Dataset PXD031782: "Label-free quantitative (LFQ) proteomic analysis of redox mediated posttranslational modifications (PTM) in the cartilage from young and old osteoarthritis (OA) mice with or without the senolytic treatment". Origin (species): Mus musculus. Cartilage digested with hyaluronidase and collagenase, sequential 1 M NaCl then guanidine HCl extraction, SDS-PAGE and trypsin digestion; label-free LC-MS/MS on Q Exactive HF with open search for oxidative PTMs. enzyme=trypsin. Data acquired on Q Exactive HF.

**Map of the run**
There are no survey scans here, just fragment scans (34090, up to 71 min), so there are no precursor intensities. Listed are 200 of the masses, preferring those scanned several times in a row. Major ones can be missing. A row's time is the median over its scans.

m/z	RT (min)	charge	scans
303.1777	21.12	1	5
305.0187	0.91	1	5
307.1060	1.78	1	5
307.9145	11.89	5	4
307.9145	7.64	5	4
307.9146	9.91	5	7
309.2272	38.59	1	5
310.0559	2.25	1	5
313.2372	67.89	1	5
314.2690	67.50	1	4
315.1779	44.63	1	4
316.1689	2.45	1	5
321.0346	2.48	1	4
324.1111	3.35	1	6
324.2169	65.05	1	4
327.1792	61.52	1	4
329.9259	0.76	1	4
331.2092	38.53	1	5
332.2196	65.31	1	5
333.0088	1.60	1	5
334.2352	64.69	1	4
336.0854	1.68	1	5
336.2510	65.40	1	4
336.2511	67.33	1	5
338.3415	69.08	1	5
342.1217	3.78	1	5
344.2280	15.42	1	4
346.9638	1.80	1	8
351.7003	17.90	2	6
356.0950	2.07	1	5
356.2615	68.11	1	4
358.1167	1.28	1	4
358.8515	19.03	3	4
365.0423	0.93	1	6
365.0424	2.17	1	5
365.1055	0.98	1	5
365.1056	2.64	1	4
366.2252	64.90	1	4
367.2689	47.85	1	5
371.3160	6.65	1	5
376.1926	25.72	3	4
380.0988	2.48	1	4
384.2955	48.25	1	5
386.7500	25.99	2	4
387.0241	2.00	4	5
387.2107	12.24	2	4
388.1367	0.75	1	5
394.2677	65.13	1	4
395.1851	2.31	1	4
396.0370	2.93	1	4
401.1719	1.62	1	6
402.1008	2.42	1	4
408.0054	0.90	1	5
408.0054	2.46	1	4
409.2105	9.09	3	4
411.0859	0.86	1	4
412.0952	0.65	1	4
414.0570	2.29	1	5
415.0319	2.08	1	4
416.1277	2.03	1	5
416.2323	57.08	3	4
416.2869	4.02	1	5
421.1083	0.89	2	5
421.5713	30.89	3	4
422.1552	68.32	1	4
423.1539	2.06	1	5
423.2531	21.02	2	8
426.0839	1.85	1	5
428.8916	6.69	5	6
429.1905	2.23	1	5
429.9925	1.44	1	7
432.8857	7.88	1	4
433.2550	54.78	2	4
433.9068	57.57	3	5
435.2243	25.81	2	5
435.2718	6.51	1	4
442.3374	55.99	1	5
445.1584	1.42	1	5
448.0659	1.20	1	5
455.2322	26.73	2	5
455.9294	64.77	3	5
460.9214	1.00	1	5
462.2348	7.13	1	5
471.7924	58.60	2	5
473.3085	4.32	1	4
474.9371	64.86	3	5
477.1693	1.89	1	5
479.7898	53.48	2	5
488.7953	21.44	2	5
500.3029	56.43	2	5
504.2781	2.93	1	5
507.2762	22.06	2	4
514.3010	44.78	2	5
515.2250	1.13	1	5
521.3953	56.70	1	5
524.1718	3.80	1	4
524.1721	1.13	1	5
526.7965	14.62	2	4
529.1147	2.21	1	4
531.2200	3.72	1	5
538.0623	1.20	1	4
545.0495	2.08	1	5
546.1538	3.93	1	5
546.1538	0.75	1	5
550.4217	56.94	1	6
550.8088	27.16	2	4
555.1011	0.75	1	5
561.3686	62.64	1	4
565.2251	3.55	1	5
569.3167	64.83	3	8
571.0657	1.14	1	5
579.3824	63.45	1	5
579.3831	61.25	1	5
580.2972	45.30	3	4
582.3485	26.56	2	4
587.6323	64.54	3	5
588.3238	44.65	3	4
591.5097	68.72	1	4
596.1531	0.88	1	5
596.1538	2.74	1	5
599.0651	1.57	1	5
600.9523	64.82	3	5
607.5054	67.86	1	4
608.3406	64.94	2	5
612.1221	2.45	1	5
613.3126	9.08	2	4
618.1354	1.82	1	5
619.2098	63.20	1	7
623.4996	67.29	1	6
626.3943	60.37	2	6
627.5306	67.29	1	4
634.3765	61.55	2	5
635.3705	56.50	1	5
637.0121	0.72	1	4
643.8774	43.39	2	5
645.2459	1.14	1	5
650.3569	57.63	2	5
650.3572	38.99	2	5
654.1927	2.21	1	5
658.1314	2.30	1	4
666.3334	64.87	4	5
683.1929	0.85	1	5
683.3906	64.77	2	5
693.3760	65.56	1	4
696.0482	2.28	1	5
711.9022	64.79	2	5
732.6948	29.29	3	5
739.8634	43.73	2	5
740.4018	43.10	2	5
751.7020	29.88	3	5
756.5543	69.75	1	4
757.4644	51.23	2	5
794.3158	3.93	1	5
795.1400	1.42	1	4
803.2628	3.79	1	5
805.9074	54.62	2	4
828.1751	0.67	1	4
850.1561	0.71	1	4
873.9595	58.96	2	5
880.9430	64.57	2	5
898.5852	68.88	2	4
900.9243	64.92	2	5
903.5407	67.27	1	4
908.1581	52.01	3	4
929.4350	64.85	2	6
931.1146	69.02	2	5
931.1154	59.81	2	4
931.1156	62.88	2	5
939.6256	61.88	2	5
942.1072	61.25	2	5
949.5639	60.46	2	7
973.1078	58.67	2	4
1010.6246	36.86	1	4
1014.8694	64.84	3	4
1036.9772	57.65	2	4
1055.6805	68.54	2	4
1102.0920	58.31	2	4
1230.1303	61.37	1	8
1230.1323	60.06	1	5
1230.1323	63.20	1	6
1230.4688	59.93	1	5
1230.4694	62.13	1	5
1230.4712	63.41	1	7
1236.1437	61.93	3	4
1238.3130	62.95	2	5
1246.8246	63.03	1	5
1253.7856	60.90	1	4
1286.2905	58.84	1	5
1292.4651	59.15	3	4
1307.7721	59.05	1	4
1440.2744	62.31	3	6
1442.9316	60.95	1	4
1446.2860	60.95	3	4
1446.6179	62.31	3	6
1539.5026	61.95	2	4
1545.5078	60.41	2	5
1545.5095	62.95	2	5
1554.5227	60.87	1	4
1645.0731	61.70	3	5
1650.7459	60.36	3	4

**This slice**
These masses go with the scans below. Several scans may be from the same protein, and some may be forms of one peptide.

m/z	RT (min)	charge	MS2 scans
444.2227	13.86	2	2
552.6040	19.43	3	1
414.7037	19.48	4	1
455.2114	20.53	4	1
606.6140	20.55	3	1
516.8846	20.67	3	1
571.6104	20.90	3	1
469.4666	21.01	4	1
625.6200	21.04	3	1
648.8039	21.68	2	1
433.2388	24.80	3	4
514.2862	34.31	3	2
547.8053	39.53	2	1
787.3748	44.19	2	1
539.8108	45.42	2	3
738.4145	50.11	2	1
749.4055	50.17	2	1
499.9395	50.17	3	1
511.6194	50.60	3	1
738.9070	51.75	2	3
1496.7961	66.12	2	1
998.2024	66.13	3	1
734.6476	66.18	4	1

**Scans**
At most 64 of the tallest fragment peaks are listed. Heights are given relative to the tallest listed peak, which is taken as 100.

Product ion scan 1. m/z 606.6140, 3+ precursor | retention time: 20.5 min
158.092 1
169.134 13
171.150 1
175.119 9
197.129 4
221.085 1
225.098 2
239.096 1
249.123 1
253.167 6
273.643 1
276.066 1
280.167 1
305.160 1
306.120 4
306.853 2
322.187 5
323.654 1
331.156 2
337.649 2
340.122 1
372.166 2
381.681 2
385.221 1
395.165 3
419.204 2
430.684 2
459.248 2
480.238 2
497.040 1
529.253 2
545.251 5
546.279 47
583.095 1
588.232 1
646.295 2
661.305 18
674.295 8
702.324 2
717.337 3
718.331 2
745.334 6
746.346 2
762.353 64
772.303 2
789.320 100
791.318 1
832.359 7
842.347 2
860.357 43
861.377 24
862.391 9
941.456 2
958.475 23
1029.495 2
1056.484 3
Assignment: LRDC(+57.02)EDAPVTDSHFR
Posterior probability: 99%
Source protein: Cartilage intermediate layer protein 2 (Cilp2, D3Z7H8)
Ion assignments: 158.092 (y1-NH3), 169.134 (int(PV-CO)), 175.119 (y1), 197.129 (int(PV)), 225.098 (int(SH)), 253.167 (b2-NH3), 273.643 (y4++), 276.066 (int(DC(+57.02))), 305.160 (y2-NH3), 322.187 (y2), 331.156 (y5++), 337.649 (b5++), 372.166 (int(SHF)), 381.681 (y6++), 385.221 (b3), 395.165 (b6++), 430.684 (b7++), 459.248 (y3), 529.253 (y4-NH3), 545.251 (b4), 546.279 (y4), 646.295 (a5), 661.305 (y5), 674.295 (b5), 745.334 (y6-NH3), 762.353 (y6), 789.320 (b6), 832.359 (a7), 842.347 (b7-H2O), 860.357 (b7), 941.456 (y8-NH3), 958.475 (y8), 1056.484 (b9)

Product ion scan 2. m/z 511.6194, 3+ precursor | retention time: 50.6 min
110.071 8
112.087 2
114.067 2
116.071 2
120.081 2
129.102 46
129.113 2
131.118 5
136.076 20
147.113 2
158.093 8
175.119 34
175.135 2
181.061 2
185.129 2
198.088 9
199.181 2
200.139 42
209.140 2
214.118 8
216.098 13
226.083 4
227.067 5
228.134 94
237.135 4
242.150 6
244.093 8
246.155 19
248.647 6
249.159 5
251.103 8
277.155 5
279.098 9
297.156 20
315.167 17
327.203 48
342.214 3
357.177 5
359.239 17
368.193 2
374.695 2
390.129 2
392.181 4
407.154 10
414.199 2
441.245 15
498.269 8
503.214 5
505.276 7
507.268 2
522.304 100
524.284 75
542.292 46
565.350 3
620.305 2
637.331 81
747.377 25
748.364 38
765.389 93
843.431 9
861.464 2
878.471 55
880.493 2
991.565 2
Assignment: (+57.02)-VAVNTLLQDYLAR
Posterior probability: 75%
Source protein: Cartilage intermediate layer protein 2 (Cilp2, D3Z7H8), if the peptide is right
Ion assignments: 112.087 (immonium R-NH3), 129.102 (a1), 129.113 (immonium R), 136.076 (immonium Y), 158.093 (y1-NH3), 175.119 (y1), 185.129 (int(LA)), 198.088 (int(NT-H2O)), 200.139 (a2), 214.118 (int(VN)), 216.098 (int(NT)), 228.134 (b2), 242.150 (int(LQ)), 244.093 (int(QD)), 246.155 (y2), 249.159 (int(YL-CO)), 251.103 (int(DY-CO)), 277.155 (int(YL)), 279.098 (int(DY)), 297.156 (int(VNT-H2O)), 315.167 (int(VNT)), 327.203 (b3), 342.214 (y3-NH3), 357.177 (int(LQD)), 359.239 (y3), 392.181 (int(DYL)), 407.154 (int(QDY)), 441.245 (b4), 505.276 (y4-NH3), 522.304 (y4), 524.284 (b5-H2O), 542.292 (b5), 620.305 (y5-NH3), 637.331 (y5), 747.377 (y6-H2O), 748.364 (y6-NH3), 765.389 (y6), 878.471 (y7), 991.565 (y8)

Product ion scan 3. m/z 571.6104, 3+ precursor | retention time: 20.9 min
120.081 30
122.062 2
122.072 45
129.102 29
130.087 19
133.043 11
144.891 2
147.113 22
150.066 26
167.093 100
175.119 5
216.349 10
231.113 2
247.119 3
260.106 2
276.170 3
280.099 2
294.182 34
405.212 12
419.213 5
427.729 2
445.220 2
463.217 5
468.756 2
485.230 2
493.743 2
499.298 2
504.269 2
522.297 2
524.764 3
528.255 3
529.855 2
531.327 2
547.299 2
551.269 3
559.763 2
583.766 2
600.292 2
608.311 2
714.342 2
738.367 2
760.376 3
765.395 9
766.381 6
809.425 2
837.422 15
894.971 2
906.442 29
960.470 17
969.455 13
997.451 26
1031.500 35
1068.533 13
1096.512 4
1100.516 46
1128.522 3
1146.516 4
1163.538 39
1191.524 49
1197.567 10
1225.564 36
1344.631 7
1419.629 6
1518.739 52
Assignment: (+57.02)-HPERPGASAAC(+57.02)VEFK
Posterior probability: 20%
Alternative assignments: H(+57.02)PERPGASAAC(+57.02)VEFK [15%]
Localization is not certain.
Source protein: Cartilage intermediate layer protein 2 (Cilp2, D3Z7H8), if the peptide is right
Ion assignments, taking the likeliest candidate: 120.081 (immonium F), 129.102 (y1-H2O), 130.087 (y1-NH3), 133.043 (immonium C(cam)), 147.113 (y1), 167.093 (a1), 260.106 (int(C(+57.02)V)), 276.170 (y2-H2O), 294.182 (y2), 405.212 (y3-H2O), 445.220 (b8++), 522.297 (y4), 559.763 (y11-H2O++), 714.342 (b6-NH3), 960.470 (b9), 1031.500 (b10), 1163.538 (a11), 1191.524 (b11), 1419.629 (b13), 1518.739 (y14)

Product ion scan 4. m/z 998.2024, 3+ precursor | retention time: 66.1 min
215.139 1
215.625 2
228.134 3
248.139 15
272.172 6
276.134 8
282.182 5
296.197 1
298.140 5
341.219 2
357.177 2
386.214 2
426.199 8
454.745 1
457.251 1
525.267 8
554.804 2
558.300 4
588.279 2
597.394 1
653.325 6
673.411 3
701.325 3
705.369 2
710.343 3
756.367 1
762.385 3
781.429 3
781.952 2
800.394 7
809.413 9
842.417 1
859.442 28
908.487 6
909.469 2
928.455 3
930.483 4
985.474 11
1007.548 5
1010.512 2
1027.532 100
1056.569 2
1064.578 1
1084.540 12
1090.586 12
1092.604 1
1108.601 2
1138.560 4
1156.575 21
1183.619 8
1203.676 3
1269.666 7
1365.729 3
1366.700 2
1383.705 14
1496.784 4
Assignment: (+57.02)-FAPAEQVQGVVVTLLNLEPAPGFTANPR
Posterior probability: 70%
Source protein: Cartilage intermediate layer protein 2 (Cilp2, D3Z7H8), if the peptide is right
Ion assignments: 215.139 (int(TL)), 228.134 (int(QV)), 248.139 (a2), 272.172 (y2), 276.134 (b2), 298.140 (int(PAE)), 341.219 (int(LLN)), 357.177 (int(EQV)), 386.214 (y3), 426.199 (int(PAEQ)), 457.251 (y4), 525.267 (int(PAEQV)), 558.300 (y5), 588.279 (int(PGFTAN)), 653.325 (int(PAEQVQ)), 701.325 (b6), 705.369 (y6), 762.385 (y7), 800.394 (b7), 842.417 (y8-NH3), 859.442 (y8), 928.455 (b8), 930.483 (y9), 985.474 (b9), 1010.512 (y10-NH3), 1027.532 (y10), 1084.540 (b10), 1138.560 (y11-H2O), 1156.575 (y11), 1183.619 (b11), 1269.666 (y12), 1366.700 (b13-NH3)

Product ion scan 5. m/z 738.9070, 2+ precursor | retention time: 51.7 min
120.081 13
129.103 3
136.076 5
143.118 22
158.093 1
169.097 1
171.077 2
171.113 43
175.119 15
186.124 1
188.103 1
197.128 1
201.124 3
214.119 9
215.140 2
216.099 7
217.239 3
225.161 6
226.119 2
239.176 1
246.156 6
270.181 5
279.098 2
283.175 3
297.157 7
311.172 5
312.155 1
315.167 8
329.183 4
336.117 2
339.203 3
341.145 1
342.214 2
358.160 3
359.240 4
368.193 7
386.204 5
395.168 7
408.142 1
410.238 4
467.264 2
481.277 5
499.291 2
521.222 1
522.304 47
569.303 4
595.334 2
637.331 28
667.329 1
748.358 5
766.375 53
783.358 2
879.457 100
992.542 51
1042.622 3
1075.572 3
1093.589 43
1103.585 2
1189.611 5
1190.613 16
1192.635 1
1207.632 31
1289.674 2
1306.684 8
Assignment: VAVNTLLQ(+0.98)DYLAR
Posterior probability: 99%
Source protein: Cartilage intermediate layer protein 2 (Cilp2, D3Z7H8)
Ion assignments: 136.076 (immonium Y), 143.118 (a2), 158.093 (y1-NH3), 171.113 (b2), 175.119 (y1), 186.124 (int(VN-CO)), 188.103 (int(NT-CO)), 197.128 (int(TL-H2O)), 214.119 (int(VN)), 215.140 (int(TL)), 216.099 (int(NT)), 246.156 (y2), 270.181 (b3), 279.098 (int(DY)), 297.157 (int(VNT-H2O)), 311.172 (int(NTL-H2O)), 315.167 (int(VNT)), 329.183 (int(NTL)), 342.214 (y3-NH3), 358.160 (int(LQ(+0.98)D)), 359.240 (y3), 386.204 (int(AVNT)), 408.142 (int(Q(+0.98)DY)), 467.264 (b5-H2O), 521.222 (int(LQ(+0.98)DY)), 522.304 (y4), 637.331 (y5), 748.358 (y6-H2O), 766.375 (y6), 879.457 (y7), 992.542 (y8), 1075.572 (y9-H2O), 1093.589 (y9), 1189.611 (y10-H2O), 1190.613 (y10-NH3), 1207.632 (y10), 1289.674 (y11-NH3)

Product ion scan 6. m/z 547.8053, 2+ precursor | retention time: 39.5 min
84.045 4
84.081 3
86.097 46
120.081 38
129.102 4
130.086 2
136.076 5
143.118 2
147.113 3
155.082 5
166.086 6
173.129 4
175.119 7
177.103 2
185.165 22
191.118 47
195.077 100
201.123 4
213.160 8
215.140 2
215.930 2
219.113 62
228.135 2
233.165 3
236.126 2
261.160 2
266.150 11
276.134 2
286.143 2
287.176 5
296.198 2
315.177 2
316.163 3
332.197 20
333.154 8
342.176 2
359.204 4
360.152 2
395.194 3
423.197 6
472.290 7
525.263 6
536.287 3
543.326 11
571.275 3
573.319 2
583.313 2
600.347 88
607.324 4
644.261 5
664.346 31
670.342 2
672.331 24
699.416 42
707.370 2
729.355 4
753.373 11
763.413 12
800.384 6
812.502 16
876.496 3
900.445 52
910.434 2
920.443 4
Assignment: AFLVGALTM(+15.99)R
Posterior probability: 99%
Source protein: Cartilage intermediate layer protein 2 (Cilp2, D3Z7H8)
Ion assignments: 86.097 (immonium L/I), 120.081 (immonium F), 175.119 (y1), 191.118 (a2), 219.113 (b2), 228.135 (int(VGA)), 332.197 (b3), 359.204 (y3-CH4SO), 472.290 (y4-CH4SO), 536.287 (y4), 543.326 (y5-CH4SO), 600.347 (y6-CH4SO), 607.324 (y5), 664.346 (y6), 699.416 (y7-CH4SO), 763.413 (y7), 812.502 (y8-CH4SO), 876.496 (y8)

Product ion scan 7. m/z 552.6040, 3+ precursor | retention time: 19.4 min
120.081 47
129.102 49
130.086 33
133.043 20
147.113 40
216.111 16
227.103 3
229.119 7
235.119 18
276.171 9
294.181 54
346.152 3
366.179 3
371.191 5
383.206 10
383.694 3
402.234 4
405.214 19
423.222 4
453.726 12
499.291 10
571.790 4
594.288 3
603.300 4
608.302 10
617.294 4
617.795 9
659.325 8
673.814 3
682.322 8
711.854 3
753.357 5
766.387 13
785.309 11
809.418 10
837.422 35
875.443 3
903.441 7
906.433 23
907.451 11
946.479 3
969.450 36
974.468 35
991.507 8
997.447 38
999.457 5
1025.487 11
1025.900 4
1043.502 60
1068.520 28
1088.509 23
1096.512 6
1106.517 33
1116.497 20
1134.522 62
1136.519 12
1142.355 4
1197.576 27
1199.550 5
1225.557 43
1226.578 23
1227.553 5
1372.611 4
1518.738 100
Assignment: HPERPGASAAC(+57.02)VEFK
Posterior probability: 99%
Source protein: Cartilage intermediate layer protein 2 (Cilp2, D3Z7H8)
Ion assignments: 120.081 (immonium F), 129.102 (y1-H2O), 130.086 (y1-NH3), 133.043 (immonium C(cam)), 147.113 (y1), 227.103 (int(PE)), 229.119 (int(VE)), 235.119 (b2), 276.171 (y2-H2O), 294.181 (y2), 346.152 (b3-H2O), 383.206 (int(PER)), 405.214 (y3-H2O), 423.222 (y3), 617.294 (b12++), 682.322 (y5), 753.357 (y6), 875.443 (a9), 903.441 (b9), 946.479 (a10), 974.468 (b10), 1106.517 (a11), 1116.497 (b11-H2O), 1134.522 (b11), 1518.738 (y14)

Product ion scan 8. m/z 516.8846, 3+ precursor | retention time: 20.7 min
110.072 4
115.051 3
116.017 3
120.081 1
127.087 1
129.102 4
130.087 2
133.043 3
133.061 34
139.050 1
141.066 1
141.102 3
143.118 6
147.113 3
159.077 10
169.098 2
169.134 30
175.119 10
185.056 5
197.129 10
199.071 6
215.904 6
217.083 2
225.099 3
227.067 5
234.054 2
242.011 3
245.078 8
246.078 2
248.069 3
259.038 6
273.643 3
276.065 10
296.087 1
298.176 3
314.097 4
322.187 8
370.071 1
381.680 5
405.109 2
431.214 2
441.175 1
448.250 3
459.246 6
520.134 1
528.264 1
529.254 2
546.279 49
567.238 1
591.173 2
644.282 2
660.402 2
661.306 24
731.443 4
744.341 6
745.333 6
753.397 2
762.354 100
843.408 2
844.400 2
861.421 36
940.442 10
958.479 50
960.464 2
Compared with scan 1, this peptide measures about 269.19 Da lighter. Recurring here: scan 1's y2, y3, y4, y4++, y5, y6, y6++ and y8. Shifted by that mass: scan 1's b4 to 276.065 (b2 here), b5 to 405.109 (b3 here), b6 to 520.134 (b4 here), b7 to 591.173 (b5 here).
Assignment: DC(+57.02)EDAPVTDSHFR
Posterior probability: 99%
Source protein: Cartilage intermediate layer protein 2 (Cilp2, D3Z7H8)
Ion assignments: 110.072 (immonium H), 120.081 (immonium F), 133.043 (immonium C(cam)), 141.102 (int(AP-CO)), 169.098 (int(AP)), 169.134 (int(PV-CO)), 175.119 (y1), 197.129 (int(PV)), 199.071 (int(TD-H2O)), 217.083 (int(TD)), 225.099 (int(SH)), 227.067 (int(ED-H2O)), 245.078 (int(ED)), 248.069 (a2), 273.643 (y4++), 276.065 (b2), 298.176 (int(PVT)), 322.187 (y2), 381.680 (y6++), 405.109 (b3), 431.214 (y7++), 441.175 (int(TDSH)), 459.246 (y3), 520.134 (b4), 528.264 (y4-H2O), 529.254 (y4-NH3), 546.279 (y4), 591.173 (b5), 644.282 (y5-NH3), 661.306 (y5), 744.341 (y6-H2O), 745.333 (y6-NH3), 762.354 (y6), 843.408 (y7-H2O), 844.400 (y7-NH3), 861.421 (y7), 958.479 (y8)

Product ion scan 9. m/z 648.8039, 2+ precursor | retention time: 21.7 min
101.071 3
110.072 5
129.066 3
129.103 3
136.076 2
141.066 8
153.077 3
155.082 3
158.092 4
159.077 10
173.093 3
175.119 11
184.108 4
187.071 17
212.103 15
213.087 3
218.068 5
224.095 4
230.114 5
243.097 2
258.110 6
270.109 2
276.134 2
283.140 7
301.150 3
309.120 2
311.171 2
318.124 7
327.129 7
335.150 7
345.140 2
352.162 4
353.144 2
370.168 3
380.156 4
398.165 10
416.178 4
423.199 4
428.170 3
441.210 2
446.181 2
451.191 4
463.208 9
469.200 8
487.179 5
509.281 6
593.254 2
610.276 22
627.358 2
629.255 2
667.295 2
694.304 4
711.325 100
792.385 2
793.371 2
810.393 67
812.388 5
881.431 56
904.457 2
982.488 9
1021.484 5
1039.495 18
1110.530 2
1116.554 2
Assignment: ADAGTAVTFQC(+57.02)R
Posterior probability: 99%
Source protein: Cartilage intermediate layer protein 2 (Cilp2, D3Z7H8)
Ion assignments: 101.071 (immonium Q), 129.066 (int(AG)), 155.082 (int(TA-H2O)), 158.092 (y1-NH3), 159.077 (a2), 173.093 (int(TA)), 175.119 (y1), 187.071 (b2), 230.114 (a3), 258.110 (b3), 276.134 (int(FQ)), 301.150 (int(AGTA)), 318.124 (y2-NH3), 335.150 (y2), 345.140 (int(DAGT)), 398.165 (b5-H2O), 416.178 (b5), 446.181 (y3-NH3), 463.208 (y3), 469.200 (b6-H2O), 593.254 (y4-NH3), 610.276 (y4), 694.304 (y5-NH3), 711.325 (y5), 792.385 (y6-H2O), 793.371 (y6-NH3), 810.393 (y6), 881.431 (y7), 1021.484 (y9-H2O), 1039.495 (y9), 1110.530 (y10)

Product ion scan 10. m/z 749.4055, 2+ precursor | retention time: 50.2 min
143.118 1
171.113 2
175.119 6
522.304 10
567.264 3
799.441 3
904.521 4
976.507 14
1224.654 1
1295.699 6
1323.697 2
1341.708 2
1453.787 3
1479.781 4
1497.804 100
Assignment: VAVNTLLQDYLAR with a sodium ion in place of a proton (+21.982 Da) (unlocalised)
Posterior probability: 40%
Source protein: Cartilage intermediate layer protein 2 (Cilp2, D3Z7H8), if the peptide is right
Ion assignments: 143.118 (a2), 171.113 (b2), 175.119 (y1), 522.304 (y4), 976.507 (b9), 1295.699 (a12), 1323.697 (b12), 1497.804 (precursor)

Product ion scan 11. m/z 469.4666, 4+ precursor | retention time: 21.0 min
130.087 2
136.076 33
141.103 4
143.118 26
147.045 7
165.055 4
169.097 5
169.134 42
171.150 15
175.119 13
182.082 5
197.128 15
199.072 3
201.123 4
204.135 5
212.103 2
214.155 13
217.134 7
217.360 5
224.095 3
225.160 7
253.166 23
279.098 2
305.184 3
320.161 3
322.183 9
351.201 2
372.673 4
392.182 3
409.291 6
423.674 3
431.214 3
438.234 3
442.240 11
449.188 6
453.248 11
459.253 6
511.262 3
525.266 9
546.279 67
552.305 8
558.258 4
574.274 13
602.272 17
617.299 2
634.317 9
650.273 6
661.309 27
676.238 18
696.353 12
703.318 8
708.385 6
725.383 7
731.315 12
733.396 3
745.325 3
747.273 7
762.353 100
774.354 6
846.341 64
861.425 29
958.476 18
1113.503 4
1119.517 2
Compared with scan 1, the neutral mass is about 57.02 Da heavier. Shared peaks include scan 1's y1, y2, y4, y5, y6 and y8. Moved by the same mass, divided by the ion's charge: scan 1's b3 to 442.240, b4 to 602.272, b5 to 731.315, b6 to 846.341, b6++ to 423.674.
Assignment: (+57.02)-LRDC(+57.02)EDAPVTDSHFR
Posterior probability: 70%
Source protein: Cartilage intermediate layer protein 2 (Cilp2, D3Z7H8), if the peptide is right
Ion assignments: 141.103 (int(AP-CO)), 143.118 (a1), 169.097 (int(AP)), 169.134 (int(PV-CO)), 175.119 (y1), 197.128 (int(PV)), 201.123 (int(VT)), 320.161 (y8+++), 322.183 (y2), 372.673 (y6-H2O++), 423.674 (b6++), 431.214 (y7++), 442.240 (b3), 546.279 (y4), 574.274 (a4), 602.272 (b4), 661.309 (y5), 703.318 (a5), 731.315 (b5), 745.325 (y6-NH3), 762.353 (y6), 846.341 (b6), 861.425 (y7), 958.476 (y8), 1113.503 (b9)

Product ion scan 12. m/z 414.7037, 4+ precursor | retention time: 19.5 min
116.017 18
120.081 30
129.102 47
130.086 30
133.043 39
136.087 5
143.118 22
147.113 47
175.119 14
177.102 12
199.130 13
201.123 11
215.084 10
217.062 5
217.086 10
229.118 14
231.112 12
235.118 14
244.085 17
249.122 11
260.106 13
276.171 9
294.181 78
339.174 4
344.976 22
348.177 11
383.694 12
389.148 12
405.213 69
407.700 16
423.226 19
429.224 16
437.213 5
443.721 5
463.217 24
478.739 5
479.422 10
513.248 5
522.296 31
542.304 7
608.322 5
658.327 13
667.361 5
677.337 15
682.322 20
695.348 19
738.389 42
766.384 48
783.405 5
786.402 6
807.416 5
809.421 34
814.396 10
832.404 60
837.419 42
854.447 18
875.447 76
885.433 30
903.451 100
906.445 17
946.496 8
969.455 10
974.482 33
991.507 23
The same neutral mass as scan 7, in a different charge state and at about the same time. The peaks in common include that scan's b2, b9, b10, y1, y2, y3 and y5.
Assignment: HPERPGASAAC(+57.02)VEFK
Posterior probability: 99%
Source protein: Cartilage intermediate layer protein 2 (Cilp2, D3Z7H8)
Ion assignments: 120.081 (immonium F), 129.102 (y1-H2O), 130.086 (y1-NH3), 133.043 (immonium C(cam)), 147.113 (y1), 201.123 (int(VE-CO)), 229.118 (int(VE)), 235.118 (b2), 260.106 (int(C(+57.02)V)), 276.171 (y2-H2O), 294.181 (y2), 389.148 (int(C(+57.02)VE)), 405.213 (y3-H2O), 407.700 (b8-H2O++), 423.226 (y3), 478.739 (b10-H2O++), 522.296 (y4), 682.322 (y5), 814.396 (b8-H2O), 832.404 (b8), 875.447 (a9), 885.433 (b9-H2O), 903.451 (b9), 974.482 (b10)

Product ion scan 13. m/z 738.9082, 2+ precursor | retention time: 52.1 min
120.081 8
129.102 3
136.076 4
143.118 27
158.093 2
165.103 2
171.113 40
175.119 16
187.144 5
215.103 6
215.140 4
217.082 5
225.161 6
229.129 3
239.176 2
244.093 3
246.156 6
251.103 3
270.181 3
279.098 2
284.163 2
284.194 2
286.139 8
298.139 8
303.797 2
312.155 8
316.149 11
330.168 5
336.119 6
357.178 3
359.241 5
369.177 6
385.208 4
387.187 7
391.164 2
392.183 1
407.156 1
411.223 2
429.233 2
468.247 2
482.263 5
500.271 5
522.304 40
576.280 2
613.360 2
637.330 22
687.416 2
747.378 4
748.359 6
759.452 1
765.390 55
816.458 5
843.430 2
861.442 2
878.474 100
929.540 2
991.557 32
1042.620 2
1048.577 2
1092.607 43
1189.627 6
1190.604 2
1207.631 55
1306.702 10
The same precursor as scan 5 and at about the same time. A modification may sit on another residue here, which would move the fragments between the two sites. Shared peaks include scan 5's b2, b3, y1, y2, y3, y4, y5 and y10.
Assignment: VAVN(+0.98)TLLQDYLAR
Posterior probability: 99%
Source protein: Cartilage intermediate layer protein 2 (Cilp2, D3Z7H8)
Ion assignments: 136.076 (immonium Y), 143.118 (a2), 158.093 (y1-NH3), 171.113 (b2), 175.119 (y1), 187.144 (int(TL-CO)), 215.103 (int(VN(+0.98))), 215.140 (int(TL)), 217.082 (int(N(+0.98)T)), 229.129 (y2-NH3), 244.093 (int(QD)), 246.156 (y2), 251.103 (int(DY-CO)), 270.181 (b3), 279.098 (int(DY)), 286.139 (int(AVN(+0.98))), 298.139 (int(VN(+0.98)T-H2O)), 312.155 (int(N(+0.98)TL-H2O)), 316.149 (int(VN(+0.98)T)), 330.168 (int(N(+0.98)TL)), 357.178 (int(LQD)), 359.241 (y3), 385.208 (b4), 387.187 (int(AVN(+0.98)T)), 392.183 (int(DYL)), 407.156 (int(QDY)), 429.233 (int(VN(+0.98)TL)), 468.247 (b5-H2O), 522.304 (y4), 637.330 (y5), 747.378 (y6-H2O), 748.359 (y6-NH3), 765.390 (y6), 861.442 (y7-NH3), 878.474 (y7), 991.557 (y8), 1092.607 (y9), 1189.627 (y10-H2O), 1190.604 (y10-NH3), 1207.631 (y10), 1306.702 (y11)

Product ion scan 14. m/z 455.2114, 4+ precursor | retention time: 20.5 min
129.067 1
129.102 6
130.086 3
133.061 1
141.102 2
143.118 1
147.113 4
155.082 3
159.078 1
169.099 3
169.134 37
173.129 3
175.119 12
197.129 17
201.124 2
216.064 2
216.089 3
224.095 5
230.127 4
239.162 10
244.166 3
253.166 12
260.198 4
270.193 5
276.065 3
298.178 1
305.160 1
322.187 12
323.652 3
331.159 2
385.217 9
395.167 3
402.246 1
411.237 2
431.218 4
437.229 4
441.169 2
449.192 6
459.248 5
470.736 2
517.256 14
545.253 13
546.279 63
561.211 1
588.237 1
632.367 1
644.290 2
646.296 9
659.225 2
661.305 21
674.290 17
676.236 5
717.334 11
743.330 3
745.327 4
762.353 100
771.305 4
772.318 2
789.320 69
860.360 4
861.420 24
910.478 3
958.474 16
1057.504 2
The same neutral mass as scan 1, in a different charge state and at about the same time. The peaks in common include scan 1's y1, y2, y3, y4, y5, y5++, y6 and y8.
Assignment: LRDC(+57.02)EDAPVTDSHFR
Posterior probability: 99%
Source protein: Cartilage intermediate layer protein 2 (Cilp2, D3Z7H8)
Ion assignments: 141.102 (int(AP-CO)), 169.099 (int(AP)), 169.134 (int(PV-CO)), 173.129 (int(VT-CO)), 175.119 (y1), 197.129 (int(PV)), 201.124 (int(VT)), 230.127 (y3++), 253.166 (b2-NH3), 270.193 (b2), 276.065 (int(DC(+57.02))), 298.178 (int(PVT)), 305.160 (y2-NH3), 322.187 (y2), 331.159 (y5++), 385.217 (b3), 395.167 (b6++), 431.218 (y7++), 459.248 (y3), 470.736 (y8-H2O++), 517.256 (a4), 545.253 (b4), 546.279 (y4), 561.211 (int(RDC(+57.02)E)), 646.296 (a5), 661.305 (y5), 674.290 (b5), 745.327 (y6-NH3), 762.353 (y6), 771.305 (b6-H2O), 789.320 (b6), 860.360 (b7), 861.420 (y7), 958.474 (y8)

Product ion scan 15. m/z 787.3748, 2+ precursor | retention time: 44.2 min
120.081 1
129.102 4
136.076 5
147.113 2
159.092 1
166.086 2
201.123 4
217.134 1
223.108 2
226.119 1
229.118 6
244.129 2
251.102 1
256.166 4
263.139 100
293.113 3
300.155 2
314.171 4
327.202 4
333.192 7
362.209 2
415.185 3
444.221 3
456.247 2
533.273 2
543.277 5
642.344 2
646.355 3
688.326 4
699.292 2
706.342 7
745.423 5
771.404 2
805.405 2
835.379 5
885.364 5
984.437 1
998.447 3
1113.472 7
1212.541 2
Assignment: VEADKYEYDVVPF
Posterior probability: 99%
Source protein: Cartilage intermediate layer protein 2 (Cilp2, D3Z7H8)
Ion assignments: 120.081 (immonium F), 136.076 (immonium Y), 166.086 (y1), 201.123 (a2), 229.118 (b2), 244.129 (int(DK)), 263.139 (y2), 293.113 (int(YE)), 300.155 (b3), 314.171 (int(DVV)), 362.209 (y3), 415.185 (b4), 543.277 (b5), 688.326 (b6-H2O), 706.342 (b6), 835.379 (b7), 998.447 (b8), 1113.472 (b9), 1212.541 (b10)

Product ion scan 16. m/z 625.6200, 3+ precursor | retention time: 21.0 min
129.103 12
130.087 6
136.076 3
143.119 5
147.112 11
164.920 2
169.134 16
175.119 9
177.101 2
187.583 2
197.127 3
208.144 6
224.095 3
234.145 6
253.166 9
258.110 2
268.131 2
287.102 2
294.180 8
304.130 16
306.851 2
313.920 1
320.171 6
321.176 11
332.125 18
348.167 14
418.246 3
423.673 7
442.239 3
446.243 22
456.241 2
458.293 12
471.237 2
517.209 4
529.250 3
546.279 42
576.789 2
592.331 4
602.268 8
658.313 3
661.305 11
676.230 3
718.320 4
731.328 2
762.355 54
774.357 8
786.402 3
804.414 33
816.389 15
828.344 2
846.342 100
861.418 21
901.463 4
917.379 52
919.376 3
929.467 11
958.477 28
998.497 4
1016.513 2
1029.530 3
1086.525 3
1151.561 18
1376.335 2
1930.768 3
Compared with scan 1, this peptide measures about 57.02 Da heavier. The peaks in common include scan 1's y1, y4, y5, y6 and y8. Moved by the same mass, divided by the ion's charge: that scan's b3 to 442.239, b4 to 602.268, b5 to 731.328, b6 to 846.342, b6++ to 423.673.
Assignment: (+57.02)-LRDC(+57.02)EDAPVTDSHFR
Posterior probability: 50%
Alternative assignments: LRD(+57.02)C(+57.02)EDAPVTDSHFR [20%]
Localization is not certain.
Source protein: Cartilage intermediate layer protein 2 (Cilp2, D3Z7H8), if the peptide is right
Ion assignments, taking the likeliest candidate: 143.119 (a1), 169.134 (int(PV-CO)), 175.119 (y1), 197.127 (int(PV)), 423.673 (b6++), 442.239 (b3), 529.250 (y4-NH3), 546.279 (y4), 602.268 (b4), 661.305 (y5), 731.328 (b5), 762.355 (y6), 828.344 (b6-H2O), 846.342 (b6), 861.418 (y7), 917.379 (b7), 958.477 (y8), 1029.530 (y9)

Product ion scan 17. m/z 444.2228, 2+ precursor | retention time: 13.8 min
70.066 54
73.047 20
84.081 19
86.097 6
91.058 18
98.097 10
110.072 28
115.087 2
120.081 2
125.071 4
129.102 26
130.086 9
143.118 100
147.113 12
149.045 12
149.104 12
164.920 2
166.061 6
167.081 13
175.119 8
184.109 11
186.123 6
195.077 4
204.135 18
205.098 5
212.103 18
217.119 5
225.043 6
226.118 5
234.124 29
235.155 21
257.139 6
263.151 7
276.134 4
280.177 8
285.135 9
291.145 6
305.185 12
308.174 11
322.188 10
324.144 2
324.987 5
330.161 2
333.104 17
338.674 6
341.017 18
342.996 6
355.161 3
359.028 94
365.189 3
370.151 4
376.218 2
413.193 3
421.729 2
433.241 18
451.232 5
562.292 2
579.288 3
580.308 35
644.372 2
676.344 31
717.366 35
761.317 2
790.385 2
Assignment: PNPQEFR
Posterior probability: 90%
Source protein: Cartilage intermediate layer protein 2 (Cilp2, D3Z7H8)
Ion assignments: 70.066 (immonium P), 120.081 (immonium F), 175.119 (y1), 184.109 (a2), 195.077 (b2-NH3), 212.103 (b2), 291.145 (b3-H2O), 322.188 (y2), 330.161 (y5-NH3++), 338.674 (y5++), 451.232 (y3), 579.288 (y4), 676.344 (y5), 790.385 (y6)

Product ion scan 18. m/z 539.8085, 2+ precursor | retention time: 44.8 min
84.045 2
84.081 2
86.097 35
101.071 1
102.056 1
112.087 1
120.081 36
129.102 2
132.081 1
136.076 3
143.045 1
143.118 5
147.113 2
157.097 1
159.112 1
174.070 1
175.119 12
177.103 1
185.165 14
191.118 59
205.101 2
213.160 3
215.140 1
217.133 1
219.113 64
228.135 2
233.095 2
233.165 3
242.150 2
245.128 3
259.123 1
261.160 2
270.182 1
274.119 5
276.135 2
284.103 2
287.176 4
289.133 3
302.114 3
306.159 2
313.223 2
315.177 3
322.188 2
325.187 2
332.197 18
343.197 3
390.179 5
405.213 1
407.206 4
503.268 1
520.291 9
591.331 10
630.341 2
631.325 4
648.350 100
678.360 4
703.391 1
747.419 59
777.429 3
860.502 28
Compared with scan 6, the neutral mass is about 15.99 Da lighter. Recurring here: that scan's b2, b3 and y1. Shifted by that mass: scan 6's y4 to 520.291, y5 to 591.331, y6 to 648.350, y7 to 747.419, y8 to 860.502.
Assignment: AFLVGALTMR
Posterior probability: 99%
Source protein: Cartilage intermediate layer protein 2 (Cilp2, D3Z7H8)
Ion assignments: 86.097 (immonium L/I), 112.087 (immonium R-NH3), 120.081 (immonium F), 129.102 (int(VG-CO)), 157.097 (int(VG)), 175.119 (y1), 185.165 (int(LV-CO)), 191.118 (a2), 205.101 (int(TM-CO)), 213.160 (int(LV)), 215.140 (int(LT)), 219.113 (b2), 228.135 (int(VGA)), 233.095 (int(TM)), 233.165 (int(FL-CO)), 242.150 (int(GAL)), 261.160 (int(FL)), 270.182 (int(LVG)), 289.133 (y2-NH3), 306.159 (y2), 332.197 (b3), 343.197 (int(GALT)), 390.179 (y3-NH3), 407.206 (y3), 503.268 (y4-NH3), 520.291 (y4), 591.331 (y5), 630.341 (y6-H2O), 631.325 (y6-NH3), 648.350 (y6), 747.419 (y7), 860.502 (y8)

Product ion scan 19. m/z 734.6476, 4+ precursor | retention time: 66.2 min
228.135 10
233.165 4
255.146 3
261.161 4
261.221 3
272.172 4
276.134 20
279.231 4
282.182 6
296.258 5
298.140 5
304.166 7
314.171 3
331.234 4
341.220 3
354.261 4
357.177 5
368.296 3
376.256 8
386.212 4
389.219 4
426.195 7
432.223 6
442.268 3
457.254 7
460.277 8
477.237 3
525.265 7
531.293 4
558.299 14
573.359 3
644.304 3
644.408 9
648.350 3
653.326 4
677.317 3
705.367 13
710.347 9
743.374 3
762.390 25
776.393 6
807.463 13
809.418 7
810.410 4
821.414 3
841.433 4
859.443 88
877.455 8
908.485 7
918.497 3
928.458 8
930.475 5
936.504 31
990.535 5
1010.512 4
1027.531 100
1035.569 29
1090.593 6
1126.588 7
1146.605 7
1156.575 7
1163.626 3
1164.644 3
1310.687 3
Assignment: FAPAEQVQGVVVTLLNLEPAPGFTANPR
Posterior probability: 99%
Source protein: Cartilage intermediate layer protein 2 (Cilp2, D3Z7H8)
Ion assignments: 228.135 (int(QV)), 255.146 (y2-NH3), 272.172 (y2), 298.140 (int(PAE)), 341.220 (int(LLN)), 357.177 (int(EQV)), 386.212 (y3), 426.195 (int(PAEQ)), 442.268 (int(TLLN)), 457.254 (y4), 525.265 (int(PAEQV)), 558.299 (y5), 644.304 (b6), 653.326 (int(PAEQVQ)), 705.367 (y6), 743.374 (b7), 762.390 (y7), 841.433 (y8-H2O), 859.443 (y8), 928.458 (b9), 930.475 (y9), 1027.531 (b10), 1126.588 (b11), 1156.575 (y11)

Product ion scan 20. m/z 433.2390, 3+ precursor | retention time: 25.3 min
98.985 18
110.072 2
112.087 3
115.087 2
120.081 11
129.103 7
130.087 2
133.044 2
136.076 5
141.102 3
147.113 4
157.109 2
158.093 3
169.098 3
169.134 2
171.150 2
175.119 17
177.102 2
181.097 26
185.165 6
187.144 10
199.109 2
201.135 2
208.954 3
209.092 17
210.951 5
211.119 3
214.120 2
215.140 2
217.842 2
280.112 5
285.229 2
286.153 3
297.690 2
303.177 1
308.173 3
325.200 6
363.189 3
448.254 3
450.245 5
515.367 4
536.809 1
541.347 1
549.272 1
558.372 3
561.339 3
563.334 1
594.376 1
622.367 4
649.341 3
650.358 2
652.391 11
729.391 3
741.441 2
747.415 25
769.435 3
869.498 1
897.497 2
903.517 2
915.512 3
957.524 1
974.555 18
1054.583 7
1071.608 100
Assignment: EPPARPSLFQR
Posterior probability: 99%
Source protein: Cartilage intermediate layer protein 2 (Cilp2, D3Z7H8)
Ion assignments: 112.087 (immonium R-NH3), 120.081 (immonium F), 141.102 (int(PA-CO)), 157.109 (y1-H2O), 158.093 (y1-NH3), 169.098 (int(PA)), 175.119 (y1), 199.109 (a2), 209.092 (b2-H2O), 286.153 (y2-NH3), 303.177 (y2), 325.200 (int(PAR)), 450.245 (y3), 563.334 (y4), 622.367 (int(PARPSL)), 650.358 (y5), 747.415 (y6), 903.517 (y7), 957.524 (y8-NH3), 974.555 (y8), 1054.583 (y9-NH3), 1071.608 (y9)

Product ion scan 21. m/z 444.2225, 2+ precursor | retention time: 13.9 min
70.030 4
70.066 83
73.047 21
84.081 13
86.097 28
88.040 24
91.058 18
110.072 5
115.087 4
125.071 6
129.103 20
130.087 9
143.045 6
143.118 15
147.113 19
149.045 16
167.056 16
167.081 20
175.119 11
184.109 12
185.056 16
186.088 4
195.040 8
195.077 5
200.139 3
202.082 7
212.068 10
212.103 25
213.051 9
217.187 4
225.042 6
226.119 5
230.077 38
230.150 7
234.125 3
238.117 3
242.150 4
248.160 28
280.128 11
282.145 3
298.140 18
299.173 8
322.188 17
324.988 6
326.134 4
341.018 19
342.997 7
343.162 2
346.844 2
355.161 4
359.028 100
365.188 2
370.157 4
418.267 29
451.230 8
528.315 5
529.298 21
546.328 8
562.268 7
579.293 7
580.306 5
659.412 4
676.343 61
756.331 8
The same precursor as scan 17 and at about the same time. The peaks in common include that scan's b2, y1, y2, y3, y4 and y5.
Assignment: PNPQEFR
Posterior probability: 98%
Source protein: Cartilage intermediate layer protein 2 (Cilp2, D3Z7H8)
Ion assignments: 70.066 (immonium P), 175.119 (y1), 184.109 (a2), 195.077 (b2-NH3), 212.103 (b2), 322.188 (y2), 355.161 (int(PQE)), 451.230 (y3), 562.268 (y4-NH3), 579.293 (y4), 676.343 (y5)

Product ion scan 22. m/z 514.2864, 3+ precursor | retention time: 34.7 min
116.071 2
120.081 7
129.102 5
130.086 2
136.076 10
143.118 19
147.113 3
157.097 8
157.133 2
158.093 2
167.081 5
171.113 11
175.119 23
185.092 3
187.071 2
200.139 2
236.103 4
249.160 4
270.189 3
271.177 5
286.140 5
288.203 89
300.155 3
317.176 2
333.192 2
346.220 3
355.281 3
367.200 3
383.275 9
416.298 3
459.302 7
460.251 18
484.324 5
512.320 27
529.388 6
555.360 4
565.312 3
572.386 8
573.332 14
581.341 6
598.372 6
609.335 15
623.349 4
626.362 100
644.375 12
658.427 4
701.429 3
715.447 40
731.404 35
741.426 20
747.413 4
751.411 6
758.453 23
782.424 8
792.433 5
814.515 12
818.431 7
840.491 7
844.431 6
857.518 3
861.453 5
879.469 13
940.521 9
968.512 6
Assignment: RLLENPSSALGDIR
Posterior probability: 99%
Source protein: Cartilage intermediate layer protein 2 (Cilp2, D3Z7H8)
Ion assignments: 143.118 (int(LG-CO)), 157.097 (int(PS-CO)), 158.093 (y1-NH3), 167.081 (int(PS-H2O)), 171.113 (int(LG)), 175.119 (y1), 185.092 (int(PS)), 270.189 (b2), 271.177 (y2-NH3), 286.140 (int(LGD)), 288.203 (y2), 355.281 (a3), 383.275 (b3), 460.251 (y4), 484.324 (a4), 512.320 (b4), 573.332 (y5), 609.335 (b5-NH3), 626.362 (b5), 644.375 (y6), 731.404 (y7), 792.433 (b7-H2O), 818.431 (y8), 879.469 (b8-H2O), 940.521 (a9), 968.512 (b9)

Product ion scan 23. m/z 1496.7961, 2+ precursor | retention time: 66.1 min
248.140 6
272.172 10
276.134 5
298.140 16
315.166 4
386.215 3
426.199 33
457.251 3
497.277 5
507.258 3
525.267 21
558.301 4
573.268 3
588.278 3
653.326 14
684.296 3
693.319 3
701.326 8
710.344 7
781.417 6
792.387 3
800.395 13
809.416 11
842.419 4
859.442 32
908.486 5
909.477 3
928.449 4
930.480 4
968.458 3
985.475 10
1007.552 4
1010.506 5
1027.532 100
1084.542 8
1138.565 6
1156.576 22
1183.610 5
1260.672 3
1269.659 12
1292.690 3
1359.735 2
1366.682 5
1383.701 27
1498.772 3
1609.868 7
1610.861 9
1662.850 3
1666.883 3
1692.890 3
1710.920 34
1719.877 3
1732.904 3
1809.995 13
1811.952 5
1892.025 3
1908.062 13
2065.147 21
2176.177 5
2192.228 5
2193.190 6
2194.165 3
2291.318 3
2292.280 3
Against scan 19, the neutral mass is about 57.02 Da heavier. The peaks in common include that scan's y2, y3, y4, y5, y8, y9 and y11. Moved by the same mass: scan 19's b6 to 701.326, b7 to 800.395, b9 to 985.475, b10 to 1084.542, b11 to 1183.610.
Assignment: (+57.02)-FAPAEQVQGVVVTLLNLEPAPGFTANPR
Posterior probability: 70%
Source protein: Cartilage intermediate layer protein 2 (Cilp2, D3Z7H8), if the peptide is right
Ion assignments: 248.140 (a2), 272.172 (y2), 276.134 (b2), 298.140 (int(PAE)), 386.215 (y3), 426.199 (int(PAEQ)), 457.251 (y4), 525.267 (int(PAEQV)), 558.301 (y5), 573.268 (b5), 588.278 (int(PGFTAN)), 653.326 (int(PAEQVQ)), 684.296 (b6-NH3), 701.326 (b6), 800.395 (b7), 842.419 (y8-NH3), 859.442 (y8), 928.449 (b8), 930.480 (y9), 985.475 (b9), 1010.506 (y10-NH3), 1027.532 (y10), 1084.542 (b10), 1138.565 (y11-H2O), 1156.576 (y11), 1183.610 (b11), 1269.659 (y12), 1710.920 (y16), 1809.995 (y17), 1892.025 (y18-NH3), 2065.147 (y20), 2176.177 (y21-NH3), 2193.190 (y21), 2292.280 (y22)

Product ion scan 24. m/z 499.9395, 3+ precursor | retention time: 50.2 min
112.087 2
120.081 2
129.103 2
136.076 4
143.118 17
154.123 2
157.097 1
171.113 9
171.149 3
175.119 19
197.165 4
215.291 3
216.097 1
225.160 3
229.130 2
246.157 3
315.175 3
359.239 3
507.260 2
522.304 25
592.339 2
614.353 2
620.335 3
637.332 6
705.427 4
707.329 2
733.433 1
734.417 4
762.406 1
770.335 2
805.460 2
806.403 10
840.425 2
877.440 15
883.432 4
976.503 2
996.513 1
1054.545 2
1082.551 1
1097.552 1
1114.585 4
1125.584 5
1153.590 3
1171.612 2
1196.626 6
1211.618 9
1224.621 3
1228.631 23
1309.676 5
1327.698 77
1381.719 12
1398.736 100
Assignment: none found

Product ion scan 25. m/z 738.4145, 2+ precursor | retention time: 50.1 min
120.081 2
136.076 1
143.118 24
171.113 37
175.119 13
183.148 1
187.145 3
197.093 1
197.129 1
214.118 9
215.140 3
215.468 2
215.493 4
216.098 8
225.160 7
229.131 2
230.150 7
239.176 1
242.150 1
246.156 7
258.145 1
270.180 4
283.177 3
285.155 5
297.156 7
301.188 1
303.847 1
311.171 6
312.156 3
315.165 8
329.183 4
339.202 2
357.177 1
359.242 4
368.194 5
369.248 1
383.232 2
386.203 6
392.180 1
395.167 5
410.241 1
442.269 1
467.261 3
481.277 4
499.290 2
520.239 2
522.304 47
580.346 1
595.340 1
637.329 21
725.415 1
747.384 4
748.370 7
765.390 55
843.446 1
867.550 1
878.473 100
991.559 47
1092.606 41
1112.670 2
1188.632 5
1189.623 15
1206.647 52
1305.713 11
Compared with scan 5, this peptide measures about 0.99 Da lighter. The peaks in common include that scan's b2, b3, y1, y2, y3, y4 and y5. Moved by the same mass: that scan's y6 to 765.390, y7 to 878.473, y8 to 991.559, y9 to 1092.606, y10 to 1206.647.
Assignment: VAVNTLLQDYLAR
Posterior probability: 99%
Source protein: Cartilage intermediate layer protein 2 (Cilp2, D3Z7H8)
Ion assignments: 136.076 (immonium Y), 143.118 (a2), 171.113 (b2), 175.119 (y1), 187.145 (int(TL-CO)), 197.129 (int(TL-H2O)), 214.118 (int(VN)), 215.140 (int(TL)), 216.098 (int(NT)), 229.131 (y2-NH3), 242.150 (int(LQ)), 246.156 (y2), 270.180 (b3), 285.155 (int(AVN)), 297.156 (int(VNT-H2O)), 311.171 (int(NTL-H2O)), 315.165 (int(VNT)), 329.183 (int(NTL)), 357.177 (int(LQD)), 359.242 (y3), 386.203 (int(AVNT)), 392.180 (int(DYL)), 442.269 (int(NTLL)), 467.261 (b5-H2O), 520.239 (int(LQDY)), 522.304 (y4), 580.346 (b6-H2O), 637.329 (y5), 747.384 (y6-H2O), 765.390 (y6), 878.473 (y7), 991.559 (y8), 1092.606 (y9), 1188.632 (y10-H2O), 1189.623 (y10-NH3), 1206.647 (y10), 1305.713 (y11)

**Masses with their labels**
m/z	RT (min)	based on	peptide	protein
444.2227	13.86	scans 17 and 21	PNPQEFR	Cilp2
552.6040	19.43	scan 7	HPERPGASAAC(+57.02)VEFK	Cilp2
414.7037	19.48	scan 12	HPERPGASAAC(+57.02)VEFK	Cilp2
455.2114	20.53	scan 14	LRDC(+57.02)EDAPVTDSHFR	Cilp2
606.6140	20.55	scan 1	LRDC(+57.02)EDAPVTDSHFR	Cilp2
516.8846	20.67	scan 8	DC(+57.02)EDAPVTDSHFR	Cilp2
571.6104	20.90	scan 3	(+57.02)-HPERPGASAAC(+57.02)VEFK (only a guess)	Cilp2, if the peptide is right
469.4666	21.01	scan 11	(+57.02)-LRDC(+57.02)EDAPVTDSHFR (uncertain)	Cilp2, if the peptide is right
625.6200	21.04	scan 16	(+57.02)-LRDC(+57.02)EDAPVTDSHFR (uncertain)	Cilp2, if the peptide is right
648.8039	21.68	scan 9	ADAGTAVTFQC(+57.02)R	Cilp2
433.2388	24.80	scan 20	EPPARPSLFQR	Cilp2
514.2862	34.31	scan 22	RLLENPSSALGDIR	Cilp2
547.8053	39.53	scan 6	AFLVGALTM(+15.99)R	Cilp2
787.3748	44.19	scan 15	VEADKYEYDVVPF	Cilp2
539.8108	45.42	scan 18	AFLVGALTMR	Cilp2
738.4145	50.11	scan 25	VAVNTLLQDYLAR	Cilp2
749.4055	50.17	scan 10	VAVNTLLQDYLAR plus a sodium ion in place of a proton (+21.982 Da), site not determined (only a guess)	Cilp2, if the peptide is right
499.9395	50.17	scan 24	not assigned	-
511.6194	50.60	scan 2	(+57.02)-VAVNTLLQDYLAR (uncertain)	Cilp2, if the peptide is right
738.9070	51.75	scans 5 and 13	VAVN(+0.98)TLLQDYLAR	Cilp2
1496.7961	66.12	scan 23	(+57.02)-FAPAEQVQGVVVTLLNLEPAPGFTANPR (uncertain)	Cilp2, if the peptide is right
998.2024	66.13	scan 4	(+57.02)-FAPAEQVQGVVVTLLNLEPAPGFTANPR (uncertain)	Cilp2, if the peptide is right
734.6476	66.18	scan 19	FAPAEQVQGVVVTLLNLEPAPGFTANPR	Cilp2

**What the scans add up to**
- Scans 1, 5, 6, 7, 8, 9, 12, 13, 14, 15, 17, 18, 19, 20, 21, 22 and 25: 11 peptides of Cartilage intermediate layer protein 2 (Cilp2, D3Z7H8). These scans cover residues 719-728, 755-782, 890-904, 908-920, 937-943, 986-1000, 1027-1039 and 1100-1135 of its 1162 residues. Scans 2, 3, 4, 10, 11, 16 and 23 may belong here too.